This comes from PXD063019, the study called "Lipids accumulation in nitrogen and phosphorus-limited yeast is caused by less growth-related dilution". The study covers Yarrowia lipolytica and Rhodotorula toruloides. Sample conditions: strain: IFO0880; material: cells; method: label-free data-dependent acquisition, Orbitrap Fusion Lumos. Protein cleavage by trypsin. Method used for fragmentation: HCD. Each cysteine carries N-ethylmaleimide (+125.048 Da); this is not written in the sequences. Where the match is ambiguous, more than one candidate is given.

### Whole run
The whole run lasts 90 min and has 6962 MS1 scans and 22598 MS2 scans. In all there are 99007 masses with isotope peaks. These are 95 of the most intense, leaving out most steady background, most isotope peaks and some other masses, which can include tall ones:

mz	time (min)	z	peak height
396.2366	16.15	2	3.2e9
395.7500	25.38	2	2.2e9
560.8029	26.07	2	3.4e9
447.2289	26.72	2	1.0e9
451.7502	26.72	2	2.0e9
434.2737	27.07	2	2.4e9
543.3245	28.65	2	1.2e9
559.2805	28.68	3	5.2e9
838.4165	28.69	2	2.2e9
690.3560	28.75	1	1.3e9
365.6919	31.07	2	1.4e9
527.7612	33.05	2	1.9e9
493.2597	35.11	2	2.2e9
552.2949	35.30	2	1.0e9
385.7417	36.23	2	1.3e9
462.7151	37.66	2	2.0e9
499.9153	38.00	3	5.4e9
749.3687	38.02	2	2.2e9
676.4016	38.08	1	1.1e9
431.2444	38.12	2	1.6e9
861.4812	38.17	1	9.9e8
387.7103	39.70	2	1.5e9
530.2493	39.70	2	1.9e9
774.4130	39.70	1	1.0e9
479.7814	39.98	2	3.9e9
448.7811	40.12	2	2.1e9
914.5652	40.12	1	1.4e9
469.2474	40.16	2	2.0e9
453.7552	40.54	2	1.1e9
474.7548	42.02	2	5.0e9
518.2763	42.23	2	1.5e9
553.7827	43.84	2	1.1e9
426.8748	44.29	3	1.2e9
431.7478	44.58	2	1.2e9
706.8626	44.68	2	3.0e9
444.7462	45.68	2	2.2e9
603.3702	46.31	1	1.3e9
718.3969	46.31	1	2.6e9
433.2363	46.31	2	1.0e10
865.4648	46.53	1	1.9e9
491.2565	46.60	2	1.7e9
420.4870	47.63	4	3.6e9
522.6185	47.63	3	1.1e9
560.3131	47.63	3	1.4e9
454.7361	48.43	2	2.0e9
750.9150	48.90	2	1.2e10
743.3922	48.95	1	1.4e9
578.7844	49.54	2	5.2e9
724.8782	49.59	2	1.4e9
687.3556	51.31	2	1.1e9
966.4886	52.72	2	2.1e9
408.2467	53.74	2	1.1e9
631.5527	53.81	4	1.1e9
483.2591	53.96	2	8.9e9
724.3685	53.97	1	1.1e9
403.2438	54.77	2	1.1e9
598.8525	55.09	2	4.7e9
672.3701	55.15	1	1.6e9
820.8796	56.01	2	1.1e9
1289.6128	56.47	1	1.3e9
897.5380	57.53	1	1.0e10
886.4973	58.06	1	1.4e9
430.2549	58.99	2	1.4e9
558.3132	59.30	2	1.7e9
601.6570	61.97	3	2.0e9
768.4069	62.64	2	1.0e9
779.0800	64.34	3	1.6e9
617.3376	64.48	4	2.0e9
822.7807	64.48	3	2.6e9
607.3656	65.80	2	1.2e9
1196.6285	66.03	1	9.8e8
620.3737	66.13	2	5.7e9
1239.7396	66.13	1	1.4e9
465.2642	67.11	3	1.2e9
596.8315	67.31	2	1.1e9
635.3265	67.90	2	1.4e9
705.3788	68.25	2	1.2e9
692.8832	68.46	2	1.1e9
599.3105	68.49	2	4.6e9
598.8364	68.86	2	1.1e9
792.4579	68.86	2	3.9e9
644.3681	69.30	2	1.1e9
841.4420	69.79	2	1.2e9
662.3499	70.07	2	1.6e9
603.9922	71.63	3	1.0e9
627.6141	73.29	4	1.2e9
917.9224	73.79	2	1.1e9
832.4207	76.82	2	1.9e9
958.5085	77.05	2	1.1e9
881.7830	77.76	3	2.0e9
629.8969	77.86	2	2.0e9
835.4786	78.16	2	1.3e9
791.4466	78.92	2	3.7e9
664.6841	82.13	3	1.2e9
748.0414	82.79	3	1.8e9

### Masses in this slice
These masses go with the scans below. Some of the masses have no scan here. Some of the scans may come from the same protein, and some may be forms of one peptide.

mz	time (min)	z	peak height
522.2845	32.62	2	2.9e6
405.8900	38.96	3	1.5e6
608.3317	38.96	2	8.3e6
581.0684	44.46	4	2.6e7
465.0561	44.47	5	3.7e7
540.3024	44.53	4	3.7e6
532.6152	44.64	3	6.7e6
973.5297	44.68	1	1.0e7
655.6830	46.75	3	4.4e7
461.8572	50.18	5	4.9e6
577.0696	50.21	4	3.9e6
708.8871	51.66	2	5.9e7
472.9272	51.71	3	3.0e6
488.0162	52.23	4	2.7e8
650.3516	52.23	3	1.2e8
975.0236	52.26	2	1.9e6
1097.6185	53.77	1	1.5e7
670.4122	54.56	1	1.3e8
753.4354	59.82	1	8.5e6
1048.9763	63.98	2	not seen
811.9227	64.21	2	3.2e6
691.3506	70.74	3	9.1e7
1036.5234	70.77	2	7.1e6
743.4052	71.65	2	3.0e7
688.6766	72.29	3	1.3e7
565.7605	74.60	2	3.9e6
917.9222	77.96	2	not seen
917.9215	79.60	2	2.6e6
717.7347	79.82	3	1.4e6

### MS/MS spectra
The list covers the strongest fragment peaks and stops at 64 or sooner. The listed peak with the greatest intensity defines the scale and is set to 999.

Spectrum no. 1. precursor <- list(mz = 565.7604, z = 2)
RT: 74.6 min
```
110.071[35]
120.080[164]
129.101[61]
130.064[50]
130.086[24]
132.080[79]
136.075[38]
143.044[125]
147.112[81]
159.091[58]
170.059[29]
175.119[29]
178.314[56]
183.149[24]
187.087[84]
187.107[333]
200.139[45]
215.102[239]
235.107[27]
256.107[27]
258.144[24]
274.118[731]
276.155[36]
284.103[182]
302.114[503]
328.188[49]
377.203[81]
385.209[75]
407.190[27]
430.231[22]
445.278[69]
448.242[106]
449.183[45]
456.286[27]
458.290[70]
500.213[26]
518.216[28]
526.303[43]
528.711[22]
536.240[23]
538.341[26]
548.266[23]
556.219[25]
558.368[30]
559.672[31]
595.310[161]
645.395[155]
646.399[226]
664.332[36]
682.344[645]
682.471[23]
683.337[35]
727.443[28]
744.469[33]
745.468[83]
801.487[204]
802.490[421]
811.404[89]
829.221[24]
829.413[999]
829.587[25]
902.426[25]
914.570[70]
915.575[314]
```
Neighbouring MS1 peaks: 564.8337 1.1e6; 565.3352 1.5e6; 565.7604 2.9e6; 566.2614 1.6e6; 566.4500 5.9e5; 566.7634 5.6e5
Ion assignments: 829.413 = y7, 274.118 = a2, 682.344 = y6, 302.114 = b2, 284.103 = b2-H2O, 120.080 = imm. F, 595.310 = y5, 448.242 = y4, 811.404 = y7-H2O, 377.203 = y3, 147.112 = y1, 129.101 = y1-H2O, 159.091 = imm. W, 449.183 = b3, 276.155 = y2, 664.332 = y6-H2O, 235.107 = internal FS, 130.086 = y1-NH3, 258.144 = y2-H2O, 430.231 = y4-H2O
First choice: DWFSFATEK, probability 99%
From: 5-methyltetrahydropteroyltriglutamate--homocysteine S-methyltransferase (AAT19DRAFT_9825, A0A2T0A131)
Likely interfering peptide: DVLGVSLGGALK (2+, m/z 564.83): 215.102 = b2, 328.188 = b3, 385.209 = b4, 445.278 = y5, 645.395 = y7, 801.487 = y9, 914.570 = y10

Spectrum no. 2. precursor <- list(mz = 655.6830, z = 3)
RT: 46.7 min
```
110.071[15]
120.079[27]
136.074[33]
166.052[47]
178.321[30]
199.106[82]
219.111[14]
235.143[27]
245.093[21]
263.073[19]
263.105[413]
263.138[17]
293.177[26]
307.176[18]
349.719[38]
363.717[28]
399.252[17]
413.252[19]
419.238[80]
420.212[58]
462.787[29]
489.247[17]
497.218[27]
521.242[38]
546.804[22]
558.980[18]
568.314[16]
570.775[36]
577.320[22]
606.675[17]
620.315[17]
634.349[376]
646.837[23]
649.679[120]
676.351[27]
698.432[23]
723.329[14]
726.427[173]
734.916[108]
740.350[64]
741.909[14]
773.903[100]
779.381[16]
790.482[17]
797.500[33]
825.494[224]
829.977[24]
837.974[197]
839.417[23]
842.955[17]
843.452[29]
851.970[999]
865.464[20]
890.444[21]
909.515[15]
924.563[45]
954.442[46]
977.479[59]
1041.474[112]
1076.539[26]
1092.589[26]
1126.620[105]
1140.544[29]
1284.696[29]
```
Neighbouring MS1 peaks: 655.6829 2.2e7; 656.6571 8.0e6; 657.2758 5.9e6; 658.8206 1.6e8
Ion assignments: 851.970 = b15++, 263.105 = y2, 634.349 = precursor-CH4SO+++, 825.494 = b7, 726.427 = b6, 649.679 = precursor-H2O+++, 1041.474 = y9, 734.916 = b13++, 1126.620 = b10, 773.903 = y14++, 199.106 = y2-CH4SO, 419.238 = b3, 740.350 = y6, 977.479 = y9-CH4SO, 420.212 = y7++, 166.052 = y1, 954.442 = y8, 924.563 = b8, 521.242 = y9++, 570.775 = y10++, 136.074 = imm. Y, 797.500 = a7, 1140.544 = y10, 843.452 = b15-NH3++, 462.787 = b8++, 363.717 = b6++, 676.351 = y6-CH4SO, 235.143 = a2, 497.218 = y4, 1076.539 = y10-CH4SO, 839.417 = y7, 698.432 = a6, 245.093 = y2-H2O, 890.444 = y8-CH4SO, 413.252 = b7++, 307.176 = b5++, 620.315 = y11++, 263.138 = b2, 110.071 = imm. H, 741.909 = y14-CH4SO++
First choice: YVRPPIVVSDVSRPHPM(+15.99), probability 99%
From: 5-methyltetrahydropteroyltriglutamate--homocysteine S-methyltransferase (AAT19DRAFT_9825, A0A2T0A131)

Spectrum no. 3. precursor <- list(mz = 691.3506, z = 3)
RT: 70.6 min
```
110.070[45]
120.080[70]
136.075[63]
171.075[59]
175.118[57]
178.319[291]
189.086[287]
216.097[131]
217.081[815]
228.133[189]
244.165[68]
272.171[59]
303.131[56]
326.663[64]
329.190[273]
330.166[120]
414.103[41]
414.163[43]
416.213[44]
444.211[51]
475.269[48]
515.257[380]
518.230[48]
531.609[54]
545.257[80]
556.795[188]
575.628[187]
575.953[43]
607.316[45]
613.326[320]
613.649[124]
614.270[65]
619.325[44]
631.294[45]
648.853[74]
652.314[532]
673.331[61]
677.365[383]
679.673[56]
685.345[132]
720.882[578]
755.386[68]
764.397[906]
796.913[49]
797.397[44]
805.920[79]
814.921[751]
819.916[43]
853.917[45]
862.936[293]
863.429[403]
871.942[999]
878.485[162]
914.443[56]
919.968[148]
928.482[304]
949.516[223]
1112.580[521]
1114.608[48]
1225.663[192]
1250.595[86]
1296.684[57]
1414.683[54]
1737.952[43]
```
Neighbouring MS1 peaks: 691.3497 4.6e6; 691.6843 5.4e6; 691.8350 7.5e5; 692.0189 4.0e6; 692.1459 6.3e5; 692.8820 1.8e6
Ion assignments: 871.942 = y17++, 764.397 = y15++, 217.081 = b2, 814.921 = y16++, 720.882 = y14++, 652.314 = y6, 1112.580 = y10, 863.429 = b17-H2O++, 677.365 = y13++, 515.257 = y5, 928.482 = y18++, 862.936 = y17-H2O++, 189.086 = a2, 329.190 = y3, 949.516 = y9, 1225.663 = y11, 228.133 = internal IN, 556.795 = y10++, 878.485 = y8, 919.968 = y18-NH3++, 685.345 = precursor-H2O+++, 216.097 = internal NT, 330.166 = b3, 545.257 = b5, 805.920 = y16-H2O++, 648.853 = y12++, 755.386 = y15-H2O++, 614.270 = b6-H2O, 326.663 = y6++, 136.075 = imm. Y, 1296.684 = y12, 175.118 = y1, 303.131 = internal NTS, 444.211 = b4, 475.269 = y9++, 110.070 = imm. H, 619.325 = y18+++, 416.213 = a4
First choice: SEINTSSGAIYALIHGEPGR, probability 99%
From: NAD-dependent epimerase/dehydratase domain-containing protein (AAT19DRAFT_12315, A0A2T0AFX1)

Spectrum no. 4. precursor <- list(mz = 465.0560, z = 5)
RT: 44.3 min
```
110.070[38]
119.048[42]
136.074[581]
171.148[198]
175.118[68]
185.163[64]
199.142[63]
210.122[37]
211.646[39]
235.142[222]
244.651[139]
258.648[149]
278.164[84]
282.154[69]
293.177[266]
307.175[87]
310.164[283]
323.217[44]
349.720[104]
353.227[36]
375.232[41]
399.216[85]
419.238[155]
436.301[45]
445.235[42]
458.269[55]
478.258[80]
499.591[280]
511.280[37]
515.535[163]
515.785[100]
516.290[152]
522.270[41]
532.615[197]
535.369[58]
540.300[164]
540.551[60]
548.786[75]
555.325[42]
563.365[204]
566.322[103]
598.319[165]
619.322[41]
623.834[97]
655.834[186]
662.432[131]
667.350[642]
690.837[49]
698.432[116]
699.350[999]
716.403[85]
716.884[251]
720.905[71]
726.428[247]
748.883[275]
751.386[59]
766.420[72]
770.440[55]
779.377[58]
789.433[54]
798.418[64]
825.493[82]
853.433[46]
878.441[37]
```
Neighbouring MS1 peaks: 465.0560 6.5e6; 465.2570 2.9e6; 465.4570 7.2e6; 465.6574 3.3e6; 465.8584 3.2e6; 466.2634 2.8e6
Relative to scan 2, the neutral mass is about 356.22 Da heavier. Recurring here: that scan's b3, b5++, b6 and b7. Shifted by that mass, divided by the ion's charge: that scan's y1 to 522.270 (y4 here), y2 to 619.322 (y5 here), y4 to 853.433 (y7 here), y7++ to 598.319 (y10++ here), y9++ to 699.350 (y12++ here).
Ion assignments: 699.350 = y12++, 667.350 = y12-CH4SO++, 136.074 = imm. Y, 310.164 = y5++, 499.591 = y13+++, 748.883 = y13++, 716.884 = y13-CH4SO++, 726.428 = b6, 235.142 = a2, 171.148 = internal VV-CO, 532.615 = y14+++, 655.834 = y11++, 598.319 = y10++, 419.238 = b3, 516.290 = b4, 258.648 = b4++, 698.432 = a6, 566.322 = y10-CH4SO++, 623.834 = y11-CH4SO++, 307.175 = b5++, 399.216 = y10+++, 278.164 = y5-CH4SO++, 825.493 = b7, 548.786 = y9++, 766.420 = y14-CH4SO++, 175.118 = y1, 798.418 = y14++, 199.142 = internal VV, 458.269 = y4-CH4SO, 789.433 = y7-CH4SO, 690.837 = y12-NH3++, 853.433 = y7, 555.325 = y5-CH4SO, 375.232 = y3, 522.270 = y4, 619.322 = y5, 110.070 = imm. H, 210.122 = b3++, 353.227 = internal VRP
First choice: YVRPPIVVSDVSRPHPM(+15.99)TVR, probability 99%
From: 5-methyltetrahydropteroyltriglutamate--homocysteine S-methyltransferase (AAT19DRAFT_9825, A0A2T0A131)

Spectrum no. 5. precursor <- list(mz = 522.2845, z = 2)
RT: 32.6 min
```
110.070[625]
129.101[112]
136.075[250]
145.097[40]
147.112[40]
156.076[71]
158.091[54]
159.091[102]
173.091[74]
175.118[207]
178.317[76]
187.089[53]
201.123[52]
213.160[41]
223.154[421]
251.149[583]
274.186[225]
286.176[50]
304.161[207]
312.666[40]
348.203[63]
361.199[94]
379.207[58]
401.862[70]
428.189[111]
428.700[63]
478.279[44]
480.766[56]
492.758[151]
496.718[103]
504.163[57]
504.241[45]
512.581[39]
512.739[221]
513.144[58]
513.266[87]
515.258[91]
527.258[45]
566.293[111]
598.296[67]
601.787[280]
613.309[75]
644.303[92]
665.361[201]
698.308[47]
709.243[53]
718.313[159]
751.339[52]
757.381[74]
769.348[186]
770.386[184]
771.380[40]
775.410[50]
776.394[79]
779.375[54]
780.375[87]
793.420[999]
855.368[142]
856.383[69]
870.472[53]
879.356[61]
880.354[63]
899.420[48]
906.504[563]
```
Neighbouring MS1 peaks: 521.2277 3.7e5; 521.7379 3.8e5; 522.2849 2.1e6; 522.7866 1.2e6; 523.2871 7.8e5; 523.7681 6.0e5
Ion assignments: 793.420 = y6, 110.070 = imm. H, 251.149 = b2, 906.504 = y7, 223.154 = a2, 136.075 = imm. Y, 274.186 = y2, 175.118 = y1, 665.361 = y5, 770.386 = b6, 566.293 = y4, 361.199 = b3-H2O, 776.394 = y6-NH3, 379.207 = b3, 158.091 = y1-NH3, 775.410 = y6-H2O, 478.279 = b4, 312.666 = b5-NH3++
First choice: HLQVYEVR, probability 99%
From: CUE domain-containing protein (FGENESH: predicted gene_9.241, A0A0K3CH42)
Likely interfering peptide: GSSHTIDALPLHHGANGDER (4+, m/z 521.75): 304.161 = y2, 698.308 = b7, 718.313 = y7, 769.348 = b8, 855.368 = y8

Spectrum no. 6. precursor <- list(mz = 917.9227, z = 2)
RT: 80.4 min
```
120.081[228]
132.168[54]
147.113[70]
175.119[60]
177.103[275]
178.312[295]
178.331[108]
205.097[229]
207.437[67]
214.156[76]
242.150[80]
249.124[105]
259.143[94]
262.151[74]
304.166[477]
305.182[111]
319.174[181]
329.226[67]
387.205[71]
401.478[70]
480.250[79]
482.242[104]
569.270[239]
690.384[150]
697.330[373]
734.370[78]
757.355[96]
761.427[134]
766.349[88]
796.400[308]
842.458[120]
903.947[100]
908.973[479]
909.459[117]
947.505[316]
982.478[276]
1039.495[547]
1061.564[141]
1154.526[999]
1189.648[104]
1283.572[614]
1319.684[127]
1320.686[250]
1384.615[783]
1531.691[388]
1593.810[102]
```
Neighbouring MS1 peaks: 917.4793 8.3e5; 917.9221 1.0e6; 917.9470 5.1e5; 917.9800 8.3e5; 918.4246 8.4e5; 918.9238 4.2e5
Ion assignments: 1154.526 = y10, 1384.615 = y12, 1283.572 = y11, 1039.495 = y9, 304.166 = b3, 1531.691 = y13, 697.330 = y6, 796.400 = y7, 982.478 = y8, 177.103 = a2, 569.270 = y5, 205.097 = b2, 120.081 = imm. F, 319.174 = y3, 249.124 = internal FT, 482.242 = y4, 766.349 = y13++, 262.151 = y2, 175.119 = y1
First choice: GFVFTEN(+0.98)GWVQSYGSR, probability 99%
From: 5-methyltetrahydropteroyltriglutamate--homocysteine S-methyltransferase (AAT19DRAFT_9825, A0A2T0A131)

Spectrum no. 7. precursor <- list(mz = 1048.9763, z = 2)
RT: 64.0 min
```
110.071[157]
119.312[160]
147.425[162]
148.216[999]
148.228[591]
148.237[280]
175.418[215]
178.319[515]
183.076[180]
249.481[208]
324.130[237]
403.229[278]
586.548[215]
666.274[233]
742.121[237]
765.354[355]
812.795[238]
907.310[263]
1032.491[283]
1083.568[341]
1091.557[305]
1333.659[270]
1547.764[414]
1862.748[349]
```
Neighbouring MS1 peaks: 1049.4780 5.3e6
Ion assignments: none
First choice: no reliable match

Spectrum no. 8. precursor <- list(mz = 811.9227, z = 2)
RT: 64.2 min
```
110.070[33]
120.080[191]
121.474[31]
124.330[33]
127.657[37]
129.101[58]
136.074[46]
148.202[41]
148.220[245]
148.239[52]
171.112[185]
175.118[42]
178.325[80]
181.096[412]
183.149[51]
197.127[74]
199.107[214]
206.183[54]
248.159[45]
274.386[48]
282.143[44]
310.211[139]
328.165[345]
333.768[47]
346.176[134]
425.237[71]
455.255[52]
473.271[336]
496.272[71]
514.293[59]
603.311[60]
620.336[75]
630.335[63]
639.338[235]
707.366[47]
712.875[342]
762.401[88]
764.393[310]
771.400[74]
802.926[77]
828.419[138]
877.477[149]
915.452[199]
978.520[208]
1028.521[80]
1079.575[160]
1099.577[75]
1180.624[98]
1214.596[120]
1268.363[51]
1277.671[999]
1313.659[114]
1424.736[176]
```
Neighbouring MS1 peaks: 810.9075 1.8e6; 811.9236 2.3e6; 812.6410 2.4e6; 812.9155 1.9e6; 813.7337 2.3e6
Ion assignments: 1277.671 = y12, 181.096 = b2-H2O, 328.165 = b3-H2O, 712.875 = y13++, 473.271 = y4, 764.393 = y7, 639.338 = y12++, 199.107 = b2, 978.520 = y9, 120.080 = imm. F, 171.112 = a2, 1424.736 = y13, 1079.575 = y10, 877.477 = y8, 346.176 = b3, 1180.624 = y11, 802.926 = precursor-H2O++, 620.336 = y5, 630.335 = y12-H2O++, 603.311 = y5-NH3, 129.101 = y1-H2O, 455.255 = y4-H2O, 707.366 = y6, 248.159 = y2
First choice: PTFPTTTIGSFPQTK, probability 99%
From: 5-methyltetrahydropteroyltriglutamate--homocysteine S-methyltransferase (AAT19DRAFT_9825, A0A2T0A131)

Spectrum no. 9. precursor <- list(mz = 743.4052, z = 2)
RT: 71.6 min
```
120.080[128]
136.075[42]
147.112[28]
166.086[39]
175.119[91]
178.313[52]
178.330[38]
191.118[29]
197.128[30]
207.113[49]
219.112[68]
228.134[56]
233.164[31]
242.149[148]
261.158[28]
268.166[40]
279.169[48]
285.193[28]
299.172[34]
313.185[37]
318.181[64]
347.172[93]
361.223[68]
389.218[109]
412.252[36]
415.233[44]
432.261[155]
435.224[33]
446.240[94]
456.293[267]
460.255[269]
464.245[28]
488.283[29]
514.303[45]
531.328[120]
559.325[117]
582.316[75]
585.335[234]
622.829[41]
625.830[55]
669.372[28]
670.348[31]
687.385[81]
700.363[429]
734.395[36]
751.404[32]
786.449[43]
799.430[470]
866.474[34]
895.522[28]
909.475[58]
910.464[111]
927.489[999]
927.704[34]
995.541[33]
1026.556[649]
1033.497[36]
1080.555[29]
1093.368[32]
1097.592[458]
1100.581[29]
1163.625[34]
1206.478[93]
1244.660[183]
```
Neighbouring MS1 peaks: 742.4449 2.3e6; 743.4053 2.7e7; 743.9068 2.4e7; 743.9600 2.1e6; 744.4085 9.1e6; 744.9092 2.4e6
Ion assignments: 927.489 = y8, 1026.556 = y9, 799.430 = y7, 1097.592 = y10, 700.363 = y6, 460.255 = b5, 456.293 = y4, 585.335 = y5, 1244.660 = y11, 432.261 = a5, 242.149 = b3, 120.080 = imm. F, 531.328 = a6, 559.325 = b6, 910.464 = y8-NH3, 389.218 = b4, 446.240 = internal FAVQ, 175.119 = y1, 687.385 = b7, 361.223 = a4, 219.112 = internal FA, 318.181 = internal GIF, 909.475 = y8-H2O, 228.134 = internal VQ, 786.449 = b8, 622.829 = y11++, 734.395 = precursor-H2O++, 299.172 = internal AVQ, 670.348 = b7-NH3, 233.164 = internal IF-CO, 191.118 = internal FA-CO, 669.372 = b7-H2O, 464.245 = y8++, 261.158 = internal IF
First choice: AGIFAVQVDEPAIR, probability 99%
From: 5-methyltetrahydropteroyltriglutamate--homocysteine S-methyltransferase (AAT19DRAFT_9825, A0A2T0A131)

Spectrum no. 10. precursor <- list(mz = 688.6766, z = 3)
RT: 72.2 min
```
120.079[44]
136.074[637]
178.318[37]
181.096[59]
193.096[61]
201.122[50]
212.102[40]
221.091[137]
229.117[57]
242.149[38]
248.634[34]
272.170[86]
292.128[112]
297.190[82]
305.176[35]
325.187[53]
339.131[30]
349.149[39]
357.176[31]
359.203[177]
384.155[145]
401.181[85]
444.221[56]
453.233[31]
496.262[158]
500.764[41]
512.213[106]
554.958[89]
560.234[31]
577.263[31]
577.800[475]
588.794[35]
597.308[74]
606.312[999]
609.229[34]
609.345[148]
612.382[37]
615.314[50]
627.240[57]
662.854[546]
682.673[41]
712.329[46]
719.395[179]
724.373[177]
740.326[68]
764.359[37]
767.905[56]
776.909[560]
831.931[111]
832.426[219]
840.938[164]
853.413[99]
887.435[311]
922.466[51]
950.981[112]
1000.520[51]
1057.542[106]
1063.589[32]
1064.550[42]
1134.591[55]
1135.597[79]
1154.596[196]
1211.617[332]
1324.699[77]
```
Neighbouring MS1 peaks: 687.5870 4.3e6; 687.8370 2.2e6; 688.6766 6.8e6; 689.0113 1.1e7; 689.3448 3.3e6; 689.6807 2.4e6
Ion assignments: 606.312 = y11++, 136.074 = imm. Y, 776.909 = y14++, 662.854 = y12++, 577.800 = y10++, 1211.617 = y11, 887.435 = y7, 832.426 = y15-NH3++, 1154.596 = y10, 719.395 = y13++, 724.373 = y6, 359.203 = y3, 840.938 = y15++, 496.262 = y4, 609.345 = y5, 384.155 = b3, 221.091 = b2, 292.128 = internal YQ, 950.981 = y17++, 831.931 = y15-H2O++, 1057.542 = y9, 512.213 = b4, 853.413 = b7, 272.170 = y2, 1324.699 = y12, 597.308 = y11-H2O++, 740.326 = b6, 193.096 = a2, 229.117 = internal N(+0.98)L, 627.240 = b5, 767.905 = y14-H2O++, 444.221 = y7++, 325.187 = internal IGPG, 1000.520 = y8, 922.466 = y16++, 201.122 = internal N(+0.98)L-CO, 615.314 = y16+++, 712.329 = a6, 682.673 = precursor-H2O+++, 500.764 = y8++, 212.102 = internal GPG, 349.149 = internal GYQ, 305.176 = y5++, 248.634 = y4++, 609.229 = b5-H2O, 357.176 = internal QN(+0.98)L
First choice: YGYQN(+0.98)LIGPGLYDIHSPR, probability 99%
From: 5-methyltetrahydropteroyltriglutamate--homocysteine S-methyltransferase (AAT19DRAFT_9825, A0A2T0A131)

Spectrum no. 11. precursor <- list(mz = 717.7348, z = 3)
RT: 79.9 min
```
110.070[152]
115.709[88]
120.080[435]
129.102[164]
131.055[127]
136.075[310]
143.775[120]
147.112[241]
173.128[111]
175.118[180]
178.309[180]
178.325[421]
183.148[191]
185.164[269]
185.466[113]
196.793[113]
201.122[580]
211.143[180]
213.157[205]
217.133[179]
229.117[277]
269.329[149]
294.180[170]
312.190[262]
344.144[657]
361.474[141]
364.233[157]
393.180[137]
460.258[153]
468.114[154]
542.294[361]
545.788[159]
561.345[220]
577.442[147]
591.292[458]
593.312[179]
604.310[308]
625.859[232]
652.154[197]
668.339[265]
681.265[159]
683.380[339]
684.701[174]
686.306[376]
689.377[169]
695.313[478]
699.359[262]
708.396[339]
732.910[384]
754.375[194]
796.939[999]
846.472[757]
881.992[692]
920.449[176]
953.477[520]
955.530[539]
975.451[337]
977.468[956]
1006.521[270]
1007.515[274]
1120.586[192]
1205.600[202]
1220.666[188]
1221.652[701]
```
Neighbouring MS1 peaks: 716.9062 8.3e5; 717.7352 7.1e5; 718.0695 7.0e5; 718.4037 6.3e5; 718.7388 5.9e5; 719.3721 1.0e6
Compared with scan 9, the neutral mass is about 665.39 Da heavier. The peaks in common include that scan's b5 and y1. Shifted by that mass, divided by the ion's charge: that scan's y8++ to 796.939 (y14++ here), y11++ to 955.530 (y17++ here).
Ion assignments: 796.939 = y14++, 846.472 = y15++, 881.992 = y16++, 344.144 = internal VDE, 955.530 = y17++, 120.080 = imm. F, 732.910 = y13++, 683.380 = y12++, 625.859 = y11++, 561.345 = y10++, 175.118 = y1, 460.258 = b5
First choice: AGIFAVQVDEPAIREGLPLR, probability 90%
From: 5-methyltetrahydropteroyltriglutamate--homocysteine S-methyltransferase (AAT19DRAFT_9825, A0A2T0A131)

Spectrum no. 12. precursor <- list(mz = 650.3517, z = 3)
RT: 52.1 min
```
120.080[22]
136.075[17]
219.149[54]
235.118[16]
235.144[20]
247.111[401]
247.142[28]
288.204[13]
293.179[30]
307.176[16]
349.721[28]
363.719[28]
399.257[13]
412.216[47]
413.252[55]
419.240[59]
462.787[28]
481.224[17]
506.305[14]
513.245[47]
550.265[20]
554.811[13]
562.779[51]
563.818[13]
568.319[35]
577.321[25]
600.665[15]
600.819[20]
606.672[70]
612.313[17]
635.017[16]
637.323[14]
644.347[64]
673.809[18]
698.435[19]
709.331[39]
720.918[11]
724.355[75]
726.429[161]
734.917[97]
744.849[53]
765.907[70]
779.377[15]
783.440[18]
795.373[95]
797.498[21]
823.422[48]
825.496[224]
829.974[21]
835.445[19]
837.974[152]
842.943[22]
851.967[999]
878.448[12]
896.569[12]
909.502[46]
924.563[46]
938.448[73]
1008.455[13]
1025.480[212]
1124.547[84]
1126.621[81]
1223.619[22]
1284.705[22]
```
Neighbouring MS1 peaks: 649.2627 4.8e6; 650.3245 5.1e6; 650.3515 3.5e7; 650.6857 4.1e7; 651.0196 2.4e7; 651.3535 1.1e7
Against scan 2, this peptide measures about 15.99 Da lighter. Shared peaks include scan 2's b6++, b7, b7++, b8, b8++, b10, b13++ and b15++. Moved by the same mass, divided by the ion's charge: that scan's y2 to 247.111, y4 to 481.224, y6 to 724.355, y7 to 823.422, y7++ to 412.216.
Ion assignments: 851.967 = b15++, 247.111 = y2, 825.496 = b7, 1025.480 = y9, 726.429 = b6, 734.917 = b13++, 1124.547 = y10, 1126.621 = b10, 724.355 = y6, 938.448 = y8, 765.907 = y14++, 644.347 = precursor-H2O+++, 419.240 = b3, 413.252 = b7++, 562.779 = y10++, 823.422 = y7, 412.216 = y7++, 513.245 = y9++, 924.563 = b8, 462.787 = b8++, 363.719 = b6++, 1223.619 = y11, 797.498 = a7, 235.144 = a2, 835.445 = y15-NH3++, 698.435 = a6, 783.440 = b14++, 481.224 = y4, 612.313 = y11++, 136.075 = imm. Y, 307.176 = b5++, 235.118 = internal PH, 506.305 = b9++, 637.323 = y5, 1008.455 = y9-NH3, 554.811 = b10-H2O++, 563.818 = b10++, 399.257 = internal IVVS, 896.569 = a8
First choice: YVRPPIVVSDVSRPHPM, probability 99%
From: 5-methyltetrahydropteroyltriglutamate--homocysteine S-methyltransferase (AAT19DRAFT_9825, A0A2T0A131)

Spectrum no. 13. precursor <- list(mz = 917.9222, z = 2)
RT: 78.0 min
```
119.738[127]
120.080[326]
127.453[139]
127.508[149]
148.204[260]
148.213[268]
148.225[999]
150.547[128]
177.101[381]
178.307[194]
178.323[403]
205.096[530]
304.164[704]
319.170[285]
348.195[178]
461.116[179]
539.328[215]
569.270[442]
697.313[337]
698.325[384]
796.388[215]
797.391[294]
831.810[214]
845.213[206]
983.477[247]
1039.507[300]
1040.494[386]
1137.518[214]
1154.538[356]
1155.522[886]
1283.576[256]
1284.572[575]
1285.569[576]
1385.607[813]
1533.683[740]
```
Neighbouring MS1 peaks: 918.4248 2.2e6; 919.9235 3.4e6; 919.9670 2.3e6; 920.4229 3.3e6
Same precursor as scan 6, but 2 min earlier. A modification may sit on another residue here, which would move the fragments between the two sites. Shared peaks include scan 6's b2, b3, y3, y5, y10 and y11.
Ion assignments: 304.164 = b3, 205.096 = b2, 569.270 = y5, 1040.494 = y9, 698.325 = y6, 177.101 = a2, 1154.538 = y10, 120.080 = imm. F, 797.391 = y7, 319.170 = y3, 1283.576 = y11, 983.477 = y8, 1137.518 = b10, 348.195 = internal VFT
First choice: GFVFTENGWVQ(+0.98)SYGSR, probability 99%
From: 5-methyltetrahydropteroyltriglutamate--homocysteine S-methyltransferase (AAT19DRAFT_9825, A0A2T0A131)

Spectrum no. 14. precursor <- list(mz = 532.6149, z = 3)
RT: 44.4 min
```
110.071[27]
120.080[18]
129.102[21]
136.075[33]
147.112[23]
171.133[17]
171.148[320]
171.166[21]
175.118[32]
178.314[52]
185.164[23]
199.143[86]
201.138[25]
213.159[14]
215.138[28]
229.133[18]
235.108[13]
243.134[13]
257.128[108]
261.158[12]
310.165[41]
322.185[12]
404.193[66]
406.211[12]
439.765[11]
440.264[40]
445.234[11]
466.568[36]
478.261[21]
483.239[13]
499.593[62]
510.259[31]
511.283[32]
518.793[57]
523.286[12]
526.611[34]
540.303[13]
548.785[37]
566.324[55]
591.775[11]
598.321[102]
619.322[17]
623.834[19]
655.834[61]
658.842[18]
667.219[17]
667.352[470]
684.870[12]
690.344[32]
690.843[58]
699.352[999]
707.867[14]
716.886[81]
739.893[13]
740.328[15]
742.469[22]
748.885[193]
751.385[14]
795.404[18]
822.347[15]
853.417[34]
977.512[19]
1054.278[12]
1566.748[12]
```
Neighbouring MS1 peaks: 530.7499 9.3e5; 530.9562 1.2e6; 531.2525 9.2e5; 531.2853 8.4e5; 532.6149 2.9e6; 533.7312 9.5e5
Against scan 4, this peptide measures about 725.42 Da lighter. Shared peaks include scan 4's y5, y5++, y9++, y10++, y11++, y12++, y13++ and y13+++.
Ion assignments: 699.352 = y12++, 667.352 = y12-CH4SO++, 171.148 = a2, 748.885 = y13++, 598.321 = y10++, 199.143 = b2, 716.886 = y13-CH4SO++, 499.593 = y13+++, 655.834 = y11++, 690.843 = y12-NH3++, 566.324 = y10-CH4SO++, 310.165 = y5++, 440.264 = internal VSRP, 548.785 = y9++, 466.568 = y12+++, 526.611 = precursor-H2O+++, 511.283 = precursor-CH4SO+++, 690.344 = y12-H2O++, 175.118 = y1, 110.071 = imm. H, 623.834 = y11-CH4SO++, 977.512 = b9, 619.322 = y5
First choice: VVSDVSRPHPM(+15.99)TVR, probability 98%
From: 5-methyltetrahydropteroyltriglutamate--homocysteine S-methyltransferase (AAT19DRAFT_9825, A0A2T0A131)

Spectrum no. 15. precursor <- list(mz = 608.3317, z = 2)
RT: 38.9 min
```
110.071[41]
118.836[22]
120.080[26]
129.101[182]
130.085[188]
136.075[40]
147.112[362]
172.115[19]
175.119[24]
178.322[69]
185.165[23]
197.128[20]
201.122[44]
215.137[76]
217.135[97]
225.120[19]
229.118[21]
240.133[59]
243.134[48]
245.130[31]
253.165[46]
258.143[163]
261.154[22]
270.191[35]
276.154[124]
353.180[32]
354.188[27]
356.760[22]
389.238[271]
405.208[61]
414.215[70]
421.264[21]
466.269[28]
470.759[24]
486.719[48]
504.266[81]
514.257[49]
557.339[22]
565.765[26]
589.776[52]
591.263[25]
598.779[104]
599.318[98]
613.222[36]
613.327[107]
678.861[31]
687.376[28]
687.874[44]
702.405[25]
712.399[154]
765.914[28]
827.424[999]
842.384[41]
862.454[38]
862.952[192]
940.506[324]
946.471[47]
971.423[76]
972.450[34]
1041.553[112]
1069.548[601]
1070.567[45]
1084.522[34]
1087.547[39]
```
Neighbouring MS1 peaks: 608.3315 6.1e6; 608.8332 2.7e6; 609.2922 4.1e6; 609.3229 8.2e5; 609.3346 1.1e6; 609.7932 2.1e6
Ion assignments: 827.424 = b7, 1069.548 = b9, 147.112 = y1, 940.506 = b8, 389.238 = y3, 130.085 = y1-NH3, 129.101 = y1-H2O, 258.143 = y2-H2O, 712.399 = b6, 276.154 = y2, 1041.553 = a9, 613.327 = b5, 599.318 = precursor-H2O++, 504.266 = y4, 215.137 = internal LE-CO, 414.215 = b7++, 405.208 = b7-H2O++, 514.257 = b4, 243.134 = internal LE, 946.471 = y8, 253.165 = b2-NH3, 201.122 = internal EV-CO, 270.191 = b2, 702.405 = y6, 470.759 = b8++, 229.118 = internal EV, 225.120 = internal LE-H2O
First choice: LRDEVVDLEK, probability 99%
From: 5-methyltetrahydropteroyltriglutamate--homocysteine S-methyltransferase (AAT19DRAFT_9825, A0A2T0A131)

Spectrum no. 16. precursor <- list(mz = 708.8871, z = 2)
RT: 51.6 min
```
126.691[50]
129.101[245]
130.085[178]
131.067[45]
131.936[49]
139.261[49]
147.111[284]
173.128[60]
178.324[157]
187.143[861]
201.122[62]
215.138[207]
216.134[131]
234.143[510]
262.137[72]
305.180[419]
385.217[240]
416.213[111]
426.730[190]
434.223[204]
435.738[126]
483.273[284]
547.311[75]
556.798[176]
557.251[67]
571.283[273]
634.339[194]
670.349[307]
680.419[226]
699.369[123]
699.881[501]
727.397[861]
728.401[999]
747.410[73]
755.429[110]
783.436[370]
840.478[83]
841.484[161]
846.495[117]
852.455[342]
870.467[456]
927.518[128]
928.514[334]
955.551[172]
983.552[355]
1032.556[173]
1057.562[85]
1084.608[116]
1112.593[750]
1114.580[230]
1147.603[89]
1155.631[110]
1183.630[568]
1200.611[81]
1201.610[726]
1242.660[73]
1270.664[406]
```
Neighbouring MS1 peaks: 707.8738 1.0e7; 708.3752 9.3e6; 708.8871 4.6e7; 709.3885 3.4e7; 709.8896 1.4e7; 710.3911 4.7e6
Ion assignments: 1112.593 = b10, 1183.630 = b11, 234.143 = y2, 699.881 = precursor-H2O++, 870.467 = b8, 305.180 = y3, 1270.664 = b12, 783.436 = b7, 983.552 = b9, 852.455 = b8-H2O, 670.349 = b6, 147.111 = y1, 483.273 = b9-H2O++, 571.283 = b5, 129.101 = y1-H2O, 385.217 = b3, 434.223 = y4, 634.339 = y6, 426.730 = b8-H2O++, 130.085 = y1-NH3, 556.798 = b10++, 1032.556 = y10, 955.551 = a9, 216.134 = y2-H2O, 435.738 = b8++, 846.495 = y8, 416.213 = y4-H2O, 1155.631 = a11, 547.311 = y5, 1242.660 = y12-H2O, 201.122 = internal IS, 173.128 = internal IS-CO
First choice: RLDADVISIEASK, probability 99%
From: 5-methyltetrahydropteroyltriglutamate--homocysteine S-methyltransferase (AAT19DRAFT_9825, A0A2T0A131)

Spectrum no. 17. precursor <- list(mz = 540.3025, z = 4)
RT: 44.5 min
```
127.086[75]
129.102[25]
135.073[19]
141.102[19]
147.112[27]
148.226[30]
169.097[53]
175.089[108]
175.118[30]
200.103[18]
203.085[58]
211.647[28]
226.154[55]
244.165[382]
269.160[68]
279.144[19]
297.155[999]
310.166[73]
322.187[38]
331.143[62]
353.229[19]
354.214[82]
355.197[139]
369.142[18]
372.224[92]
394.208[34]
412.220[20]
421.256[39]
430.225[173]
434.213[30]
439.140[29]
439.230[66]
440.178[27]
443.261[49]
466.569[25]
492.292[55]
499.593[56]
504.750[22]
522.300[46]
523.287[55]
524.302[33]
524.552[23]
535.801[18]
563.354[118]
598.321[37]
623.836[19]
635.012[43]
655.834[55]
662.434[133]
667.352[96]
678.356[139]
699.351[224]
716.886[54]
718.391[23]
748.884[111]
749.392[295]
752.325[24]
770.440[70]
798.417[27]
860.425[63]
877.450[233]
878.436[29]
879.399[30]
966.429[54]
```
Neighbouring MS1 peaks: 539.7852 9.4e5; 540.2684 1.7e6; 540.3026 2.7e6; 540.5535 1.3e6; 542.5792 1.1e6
Relative to scan 4, the neutral mass is about 163.06 Da lighter. Recurring here: that scan's y1, y5++, y10++, y11++, y12++, y13++, y13+++ and y14++. Moved by the same mass: that scan's b4 to 353.229 (b3 here), b7 to 662.434 (b6 here).
Ion assignments: 699.351 = y12++, 662.434 = b6, 748.884 = y13++, 667.352 = y12-CH4SO++, 310.166 = y5++, 770.440 = b14++, 499.593 = y13+++, 655.834 = y11++, 716.886 = y13-CH4SO++, 635.012 = y17+++, 598.321 = y10++, 524.302 = precursor-CH4SO++++, 175.118 = y1, 798.417 = y14++, 466.569 = y12+++, 524.552 = precursor-CH4SO++++ isotope, 353.229 = b3, 623.836 = y11-CH4SO++, 535.801 = precursor-H2O++++
First choice: VRPPIVVSDVSRPHPM(+15.99)TVR, probability 95%
From: 5-methyltetrahydropteroyltriglutamate--homocysteine S-methyltransferase (AAT19DRAFT_9825, A0A2T0A131)

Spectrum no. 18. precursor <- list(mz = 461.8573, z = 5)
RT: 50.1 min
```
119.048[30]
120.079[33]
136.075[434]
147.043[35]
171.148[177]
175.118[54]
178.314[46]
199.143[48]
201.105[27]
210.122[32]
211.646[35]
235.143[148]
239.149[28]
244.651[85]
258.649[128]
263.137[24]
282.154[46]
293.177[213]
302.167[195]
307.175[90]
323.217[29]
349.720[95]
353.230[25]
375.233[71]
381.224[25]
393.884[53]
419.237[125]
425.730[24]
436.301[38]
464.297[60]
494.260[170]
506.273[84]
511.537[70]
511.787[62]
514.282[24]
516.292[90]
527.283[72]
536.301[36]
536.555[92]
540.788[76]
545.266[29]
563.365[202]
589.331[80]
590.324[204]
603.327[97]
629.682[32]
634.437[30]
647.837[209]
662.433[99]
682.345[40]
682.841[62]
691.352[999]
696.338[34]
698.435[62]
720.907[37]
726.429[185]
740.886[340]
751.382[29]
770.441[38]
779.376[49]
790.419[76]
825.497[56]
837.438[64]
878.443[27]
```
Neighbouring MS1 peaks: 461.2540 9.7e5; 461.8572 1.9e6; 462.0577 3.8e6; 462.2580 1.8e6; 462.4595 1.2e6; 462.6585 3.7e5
Relative to scan 4, the neutral mass is about 15.99 Da lighter. Shared peaks include scan 4's b3++, b4, b4++, b5++, b6, b7, y1 and y3. Shifted by that mass, divided by the ion's charge: scan 4's y4 to 506.273, y5 to 603.327, y5++ to 302.167, y7 to 837.438, y9++ to 540.788.
Ion assignments: 691.352 = y12++, 136.075 = imm. Y, 740.886 = y13++, 647.837 = y11++, 590.324 = y10++, 302.167 = y5++, 726.429 = b6, 171.148 = internal VV-CO, 494.260 = y13+++, 235.143 = a2, 258.649 = b4++, 419.237 = b3, 603.327 = y5, 516.292 = b4, 307.175 = b5++, 506.273 = y4, 540.788 = y9++, 790.419 = y14++, 527.283 = y14+++, 375.233 = y3, 837.438 = y7, 698.435 = a6, 682.841 = y12-NH3++, 464.297 = internal RPPI, 825.497 = b7, 175.118 = y1, 393.884 = y10+++, 199.143 = internal VV, 682.345 = y12-H2O++, 210.122 = b3++, 629.682 = y17+++, 353.230 = internal VRP, 263.137 = b2
First choice: YVRPPIVVSDVSRPHPMTVR, probability 99%
From: 5-methyltetrahydropteroyltriglutamate--homocysteine S-methyltransferase (AAT19DRAFT_9825, A0A2T0A131)

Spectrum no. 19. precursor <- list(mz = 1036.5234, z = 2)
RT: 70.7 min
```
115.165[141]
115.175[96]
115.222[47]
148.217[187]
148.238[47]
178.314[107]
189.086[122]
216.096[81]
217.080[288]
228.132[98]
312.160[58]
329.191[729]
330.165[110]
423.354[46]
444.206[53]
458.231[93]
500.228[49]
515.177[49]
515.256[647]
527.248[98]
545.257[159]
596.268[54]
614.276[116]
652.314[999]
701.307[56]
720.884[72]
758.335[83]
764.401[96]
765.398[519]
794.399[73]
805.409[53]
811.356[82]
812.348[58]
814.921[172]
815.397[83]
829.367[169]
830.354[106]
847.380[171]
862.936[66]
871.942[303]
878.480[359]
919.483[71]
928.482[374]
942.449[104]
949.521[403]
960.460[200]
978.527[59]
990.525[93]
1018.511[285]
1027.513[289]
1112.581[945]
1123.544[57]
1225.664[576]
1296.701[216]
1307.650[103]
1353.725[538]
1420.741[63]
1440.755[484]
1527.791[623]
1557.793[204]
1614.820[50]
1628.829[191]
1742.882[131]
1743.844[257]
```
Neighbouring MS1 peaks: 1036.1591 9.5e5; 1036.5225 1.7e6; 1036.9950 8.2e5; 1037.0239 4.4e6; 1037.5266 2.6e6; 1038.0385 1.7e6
The same neutral mass as scan 3, at another charge and at about the same time. Recurring here: that scan's y10, y11, y12, y14++, y15++, y16++, y17++ and y18++.
Ion assignments: 652.314 = y6, 1112.581 = y10, 329.191 = y3, 515.256 = y5, 1527.791 = y15, 1225.664 = y11, 1353.725 = y13, 765.398 = y7, 1440.755 = y14, 949.521 = y9, 928.482 = y18++, 878.480 = y8, 871.942 = y17++, 1027.513 = precursor-H2O++, 217.080 = b2, 1743.844 = b17, 1296.701 = y12, 1557.793 = b15, 960.460 = b10, 1628.829 = y16, 814.921 = y16++, 847.380 = b9, 829.367 = b9-H2O, 545.257 = b5, 1742.882 = y17, 189.086 = a2, 614.276 = b6-H2O, 330.165 = b3, 830.354 = b9-NH3, 942.449 = b10-H2O, 1307.650 = b13, 527.248 = b5-H2O, 228.132 = internal IN, 764.401 = y15++, 458.231 = y4, 758.335 = b8-H2O, 216.096 = internal NT, 720.884 = y14++, 919.483 = y18-H2O++, 862.936 = y17-H2O++, 1420.741 = b14, 312.160 = b3-H2O, 1123.544 = b11, 701.307 = b7-H2O, 444.206 = b4, 1614.820 = b16
First choice: SEINTSSGAIYALIHGEPGR, probability 99%
From: NAD-dependent epimerase/dehydratase domain-containing protein (AAT19DRAFT_12315, A0A2T0AFX1)

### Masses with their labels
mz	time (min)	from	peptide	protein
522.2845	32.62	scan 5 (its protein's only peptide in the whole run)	HLQVYEVR	CUE domain-containing protein (A0A0K3CH42) (rests on one peptide)
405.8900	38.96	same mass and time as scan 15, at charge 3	LRDEVVDLEK	5-methyltetrahydropteroyltriglutamate--homocysteine S-methyltransferase (A0A2T0A131)
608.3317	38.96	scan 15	LRDEVVDLEK	5-methyltetrahydropteroyltriglutamate--homocysteine S-methyltransferase (A0A2T0A131)
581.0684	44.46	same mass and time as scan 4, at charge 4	YVRPPIVVSDVSRPHPM(+15.99)TVR	5-methyltetrahydropteroyltriglutamate--homocysteine S-methyltransferase (A0A2T0A131)
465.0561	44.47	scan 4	YVRPPIVVSDVSRPHPM(+15.99)TVR	5-methyltetrahydropteroyltriglutamate--homocysteine S-methyltransferase (A0A2T0A131)
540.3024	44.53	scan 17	VRPPIVVSDVSRPHPM(+15.99)TVR	5-methyltetrahydropteroyltriglutamate--homocysteine S-methyltransferase (A0A2T0A131)
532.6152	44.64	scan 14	VVSDVSRPHPM(+15.99)TVR	5-methyltetrahydropteroyltriglutamate--homocysteine S-methyltransferase (A0A2T0A131)
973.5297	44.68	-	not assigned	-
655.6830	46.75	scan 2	YVRPPIVVSDVSRPHPM(+15.99)	5-methyltetrahydropteroyltriglutamate--homocysteine S-methyltransferase (A0A2T0A131)
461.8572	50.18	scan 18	YVRPPIVVSDVSRPHPMTVR	5-methyltetrahydropteroyltriglutamate--homocysteine S-methyltransferase (A0A2T0A131)
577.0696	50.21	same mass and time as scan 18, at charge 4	YVRPPIVVSDVSRPHPMTVR	5-methyltetrahydropteroyltriglutamate--homocysteine S-methyltransferase (A0A2T0A131)
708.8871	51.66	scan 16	RLDADVISIEASK	5-methyltetrahydropteroyltriglutamate--homocysteine S-methyltransferase (A0A2T0A131)
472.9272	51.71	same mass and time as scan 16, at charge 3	RLDADVISIEASK	5-methyltetrahydropteroyltriglutamate--homocysteine S-methyltransferase (A0A2T0A131)
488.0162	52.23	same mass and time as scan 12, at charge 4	YVRPPIVVSDVSRPHPM	5-methyltetrahydropteroyltriglutamate--homocysteine S-methyltransferase (A0A2T0A131)
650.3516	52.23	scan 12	YVRPPIVVSDVSRPHPM	5-methyltetrahydropteroyltriglutamate--homocysteine S-methyltransferase (A0A2T0A131)
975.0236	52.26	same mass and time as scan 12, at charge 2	YVRPPIVVSDVSRPHPM	5-methyltetrahydropteroyltriglutamate--homocysteine S-methyltransferase (A0A2T0A131)
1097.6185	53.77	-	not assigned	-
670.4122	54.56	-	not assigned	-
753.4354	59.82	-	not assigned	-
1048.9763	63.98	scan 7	not assigned	-
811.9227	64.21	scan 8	PTFPTTTIGSFPQTK	5-methyltetrahydropteroyltriglutamate--homocysteine S-methyltransferase (A0A2T0A131)
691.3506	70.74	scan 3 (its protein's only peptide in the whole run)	SEINTSSGAIYALIHGEPGR	NAD-dependent epimerase/dehydratase domain-containing protein (A0A2T0AFX1) (rests on one peptide)
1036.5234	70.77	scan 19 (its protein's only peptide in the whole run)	SEINTSSGAIYALIHGEPGR	NAD-dependent epimerase/dehydratase domain-containing protein (A0A2T0AFX1) (rests on one peptide)
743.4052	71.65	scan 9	AGIFAVQVDEPAIR	5-methyltetrahydropteroyltriglutamate--homocysteine S-methyltransferase (A0A2T0A131)
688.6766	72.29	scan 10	YGYQN(+0.98)LIGPGLYDIHSPR	5-methyltetrahydropteroyltriglutamate--homocysteine S-methyltransferase (A0A2T0A131)
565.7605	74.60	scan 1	DWFSFATEK	5-methyltetrahydropteroyltriglutamate--homocysteine S-methyltransferase (A0A2T0A131)
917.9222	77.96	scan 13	GFVFTENGWVQ(+0.98)SYGSR	5-methyltetrahydropteroyltriglutamate--homocysteine S-methyltransferase (A0A2T0A131)
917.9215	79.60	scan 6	GFVFTEN(+0.98)GWVQSYGSR	5-methyltetrahydropteroyltriglutamate--homocysteine S-methyltransferase (A0A2T0A131)
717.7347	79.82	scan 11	AGIFAVQVDEPAIREGLPLR	5-methyltetrahydropteroyltriglutamate--homocysteine S-methyltransferase (A0A2T0A131)

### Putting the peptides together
- Scans 1, 2, 4, 6, 8, 9, 10, 11, 12, 13, 14, 15, 16, 17 and 18: 12 peptides of 5-methyltetrahydropteroyltriglutamate--homocysteine S-methyltransferase (AAT19DRAFT_9825, A0A2T0A131). These scans cover residues 354-362, 435-449, 511-546, 592-621, 667-679 and 691-708 of its 767 residues.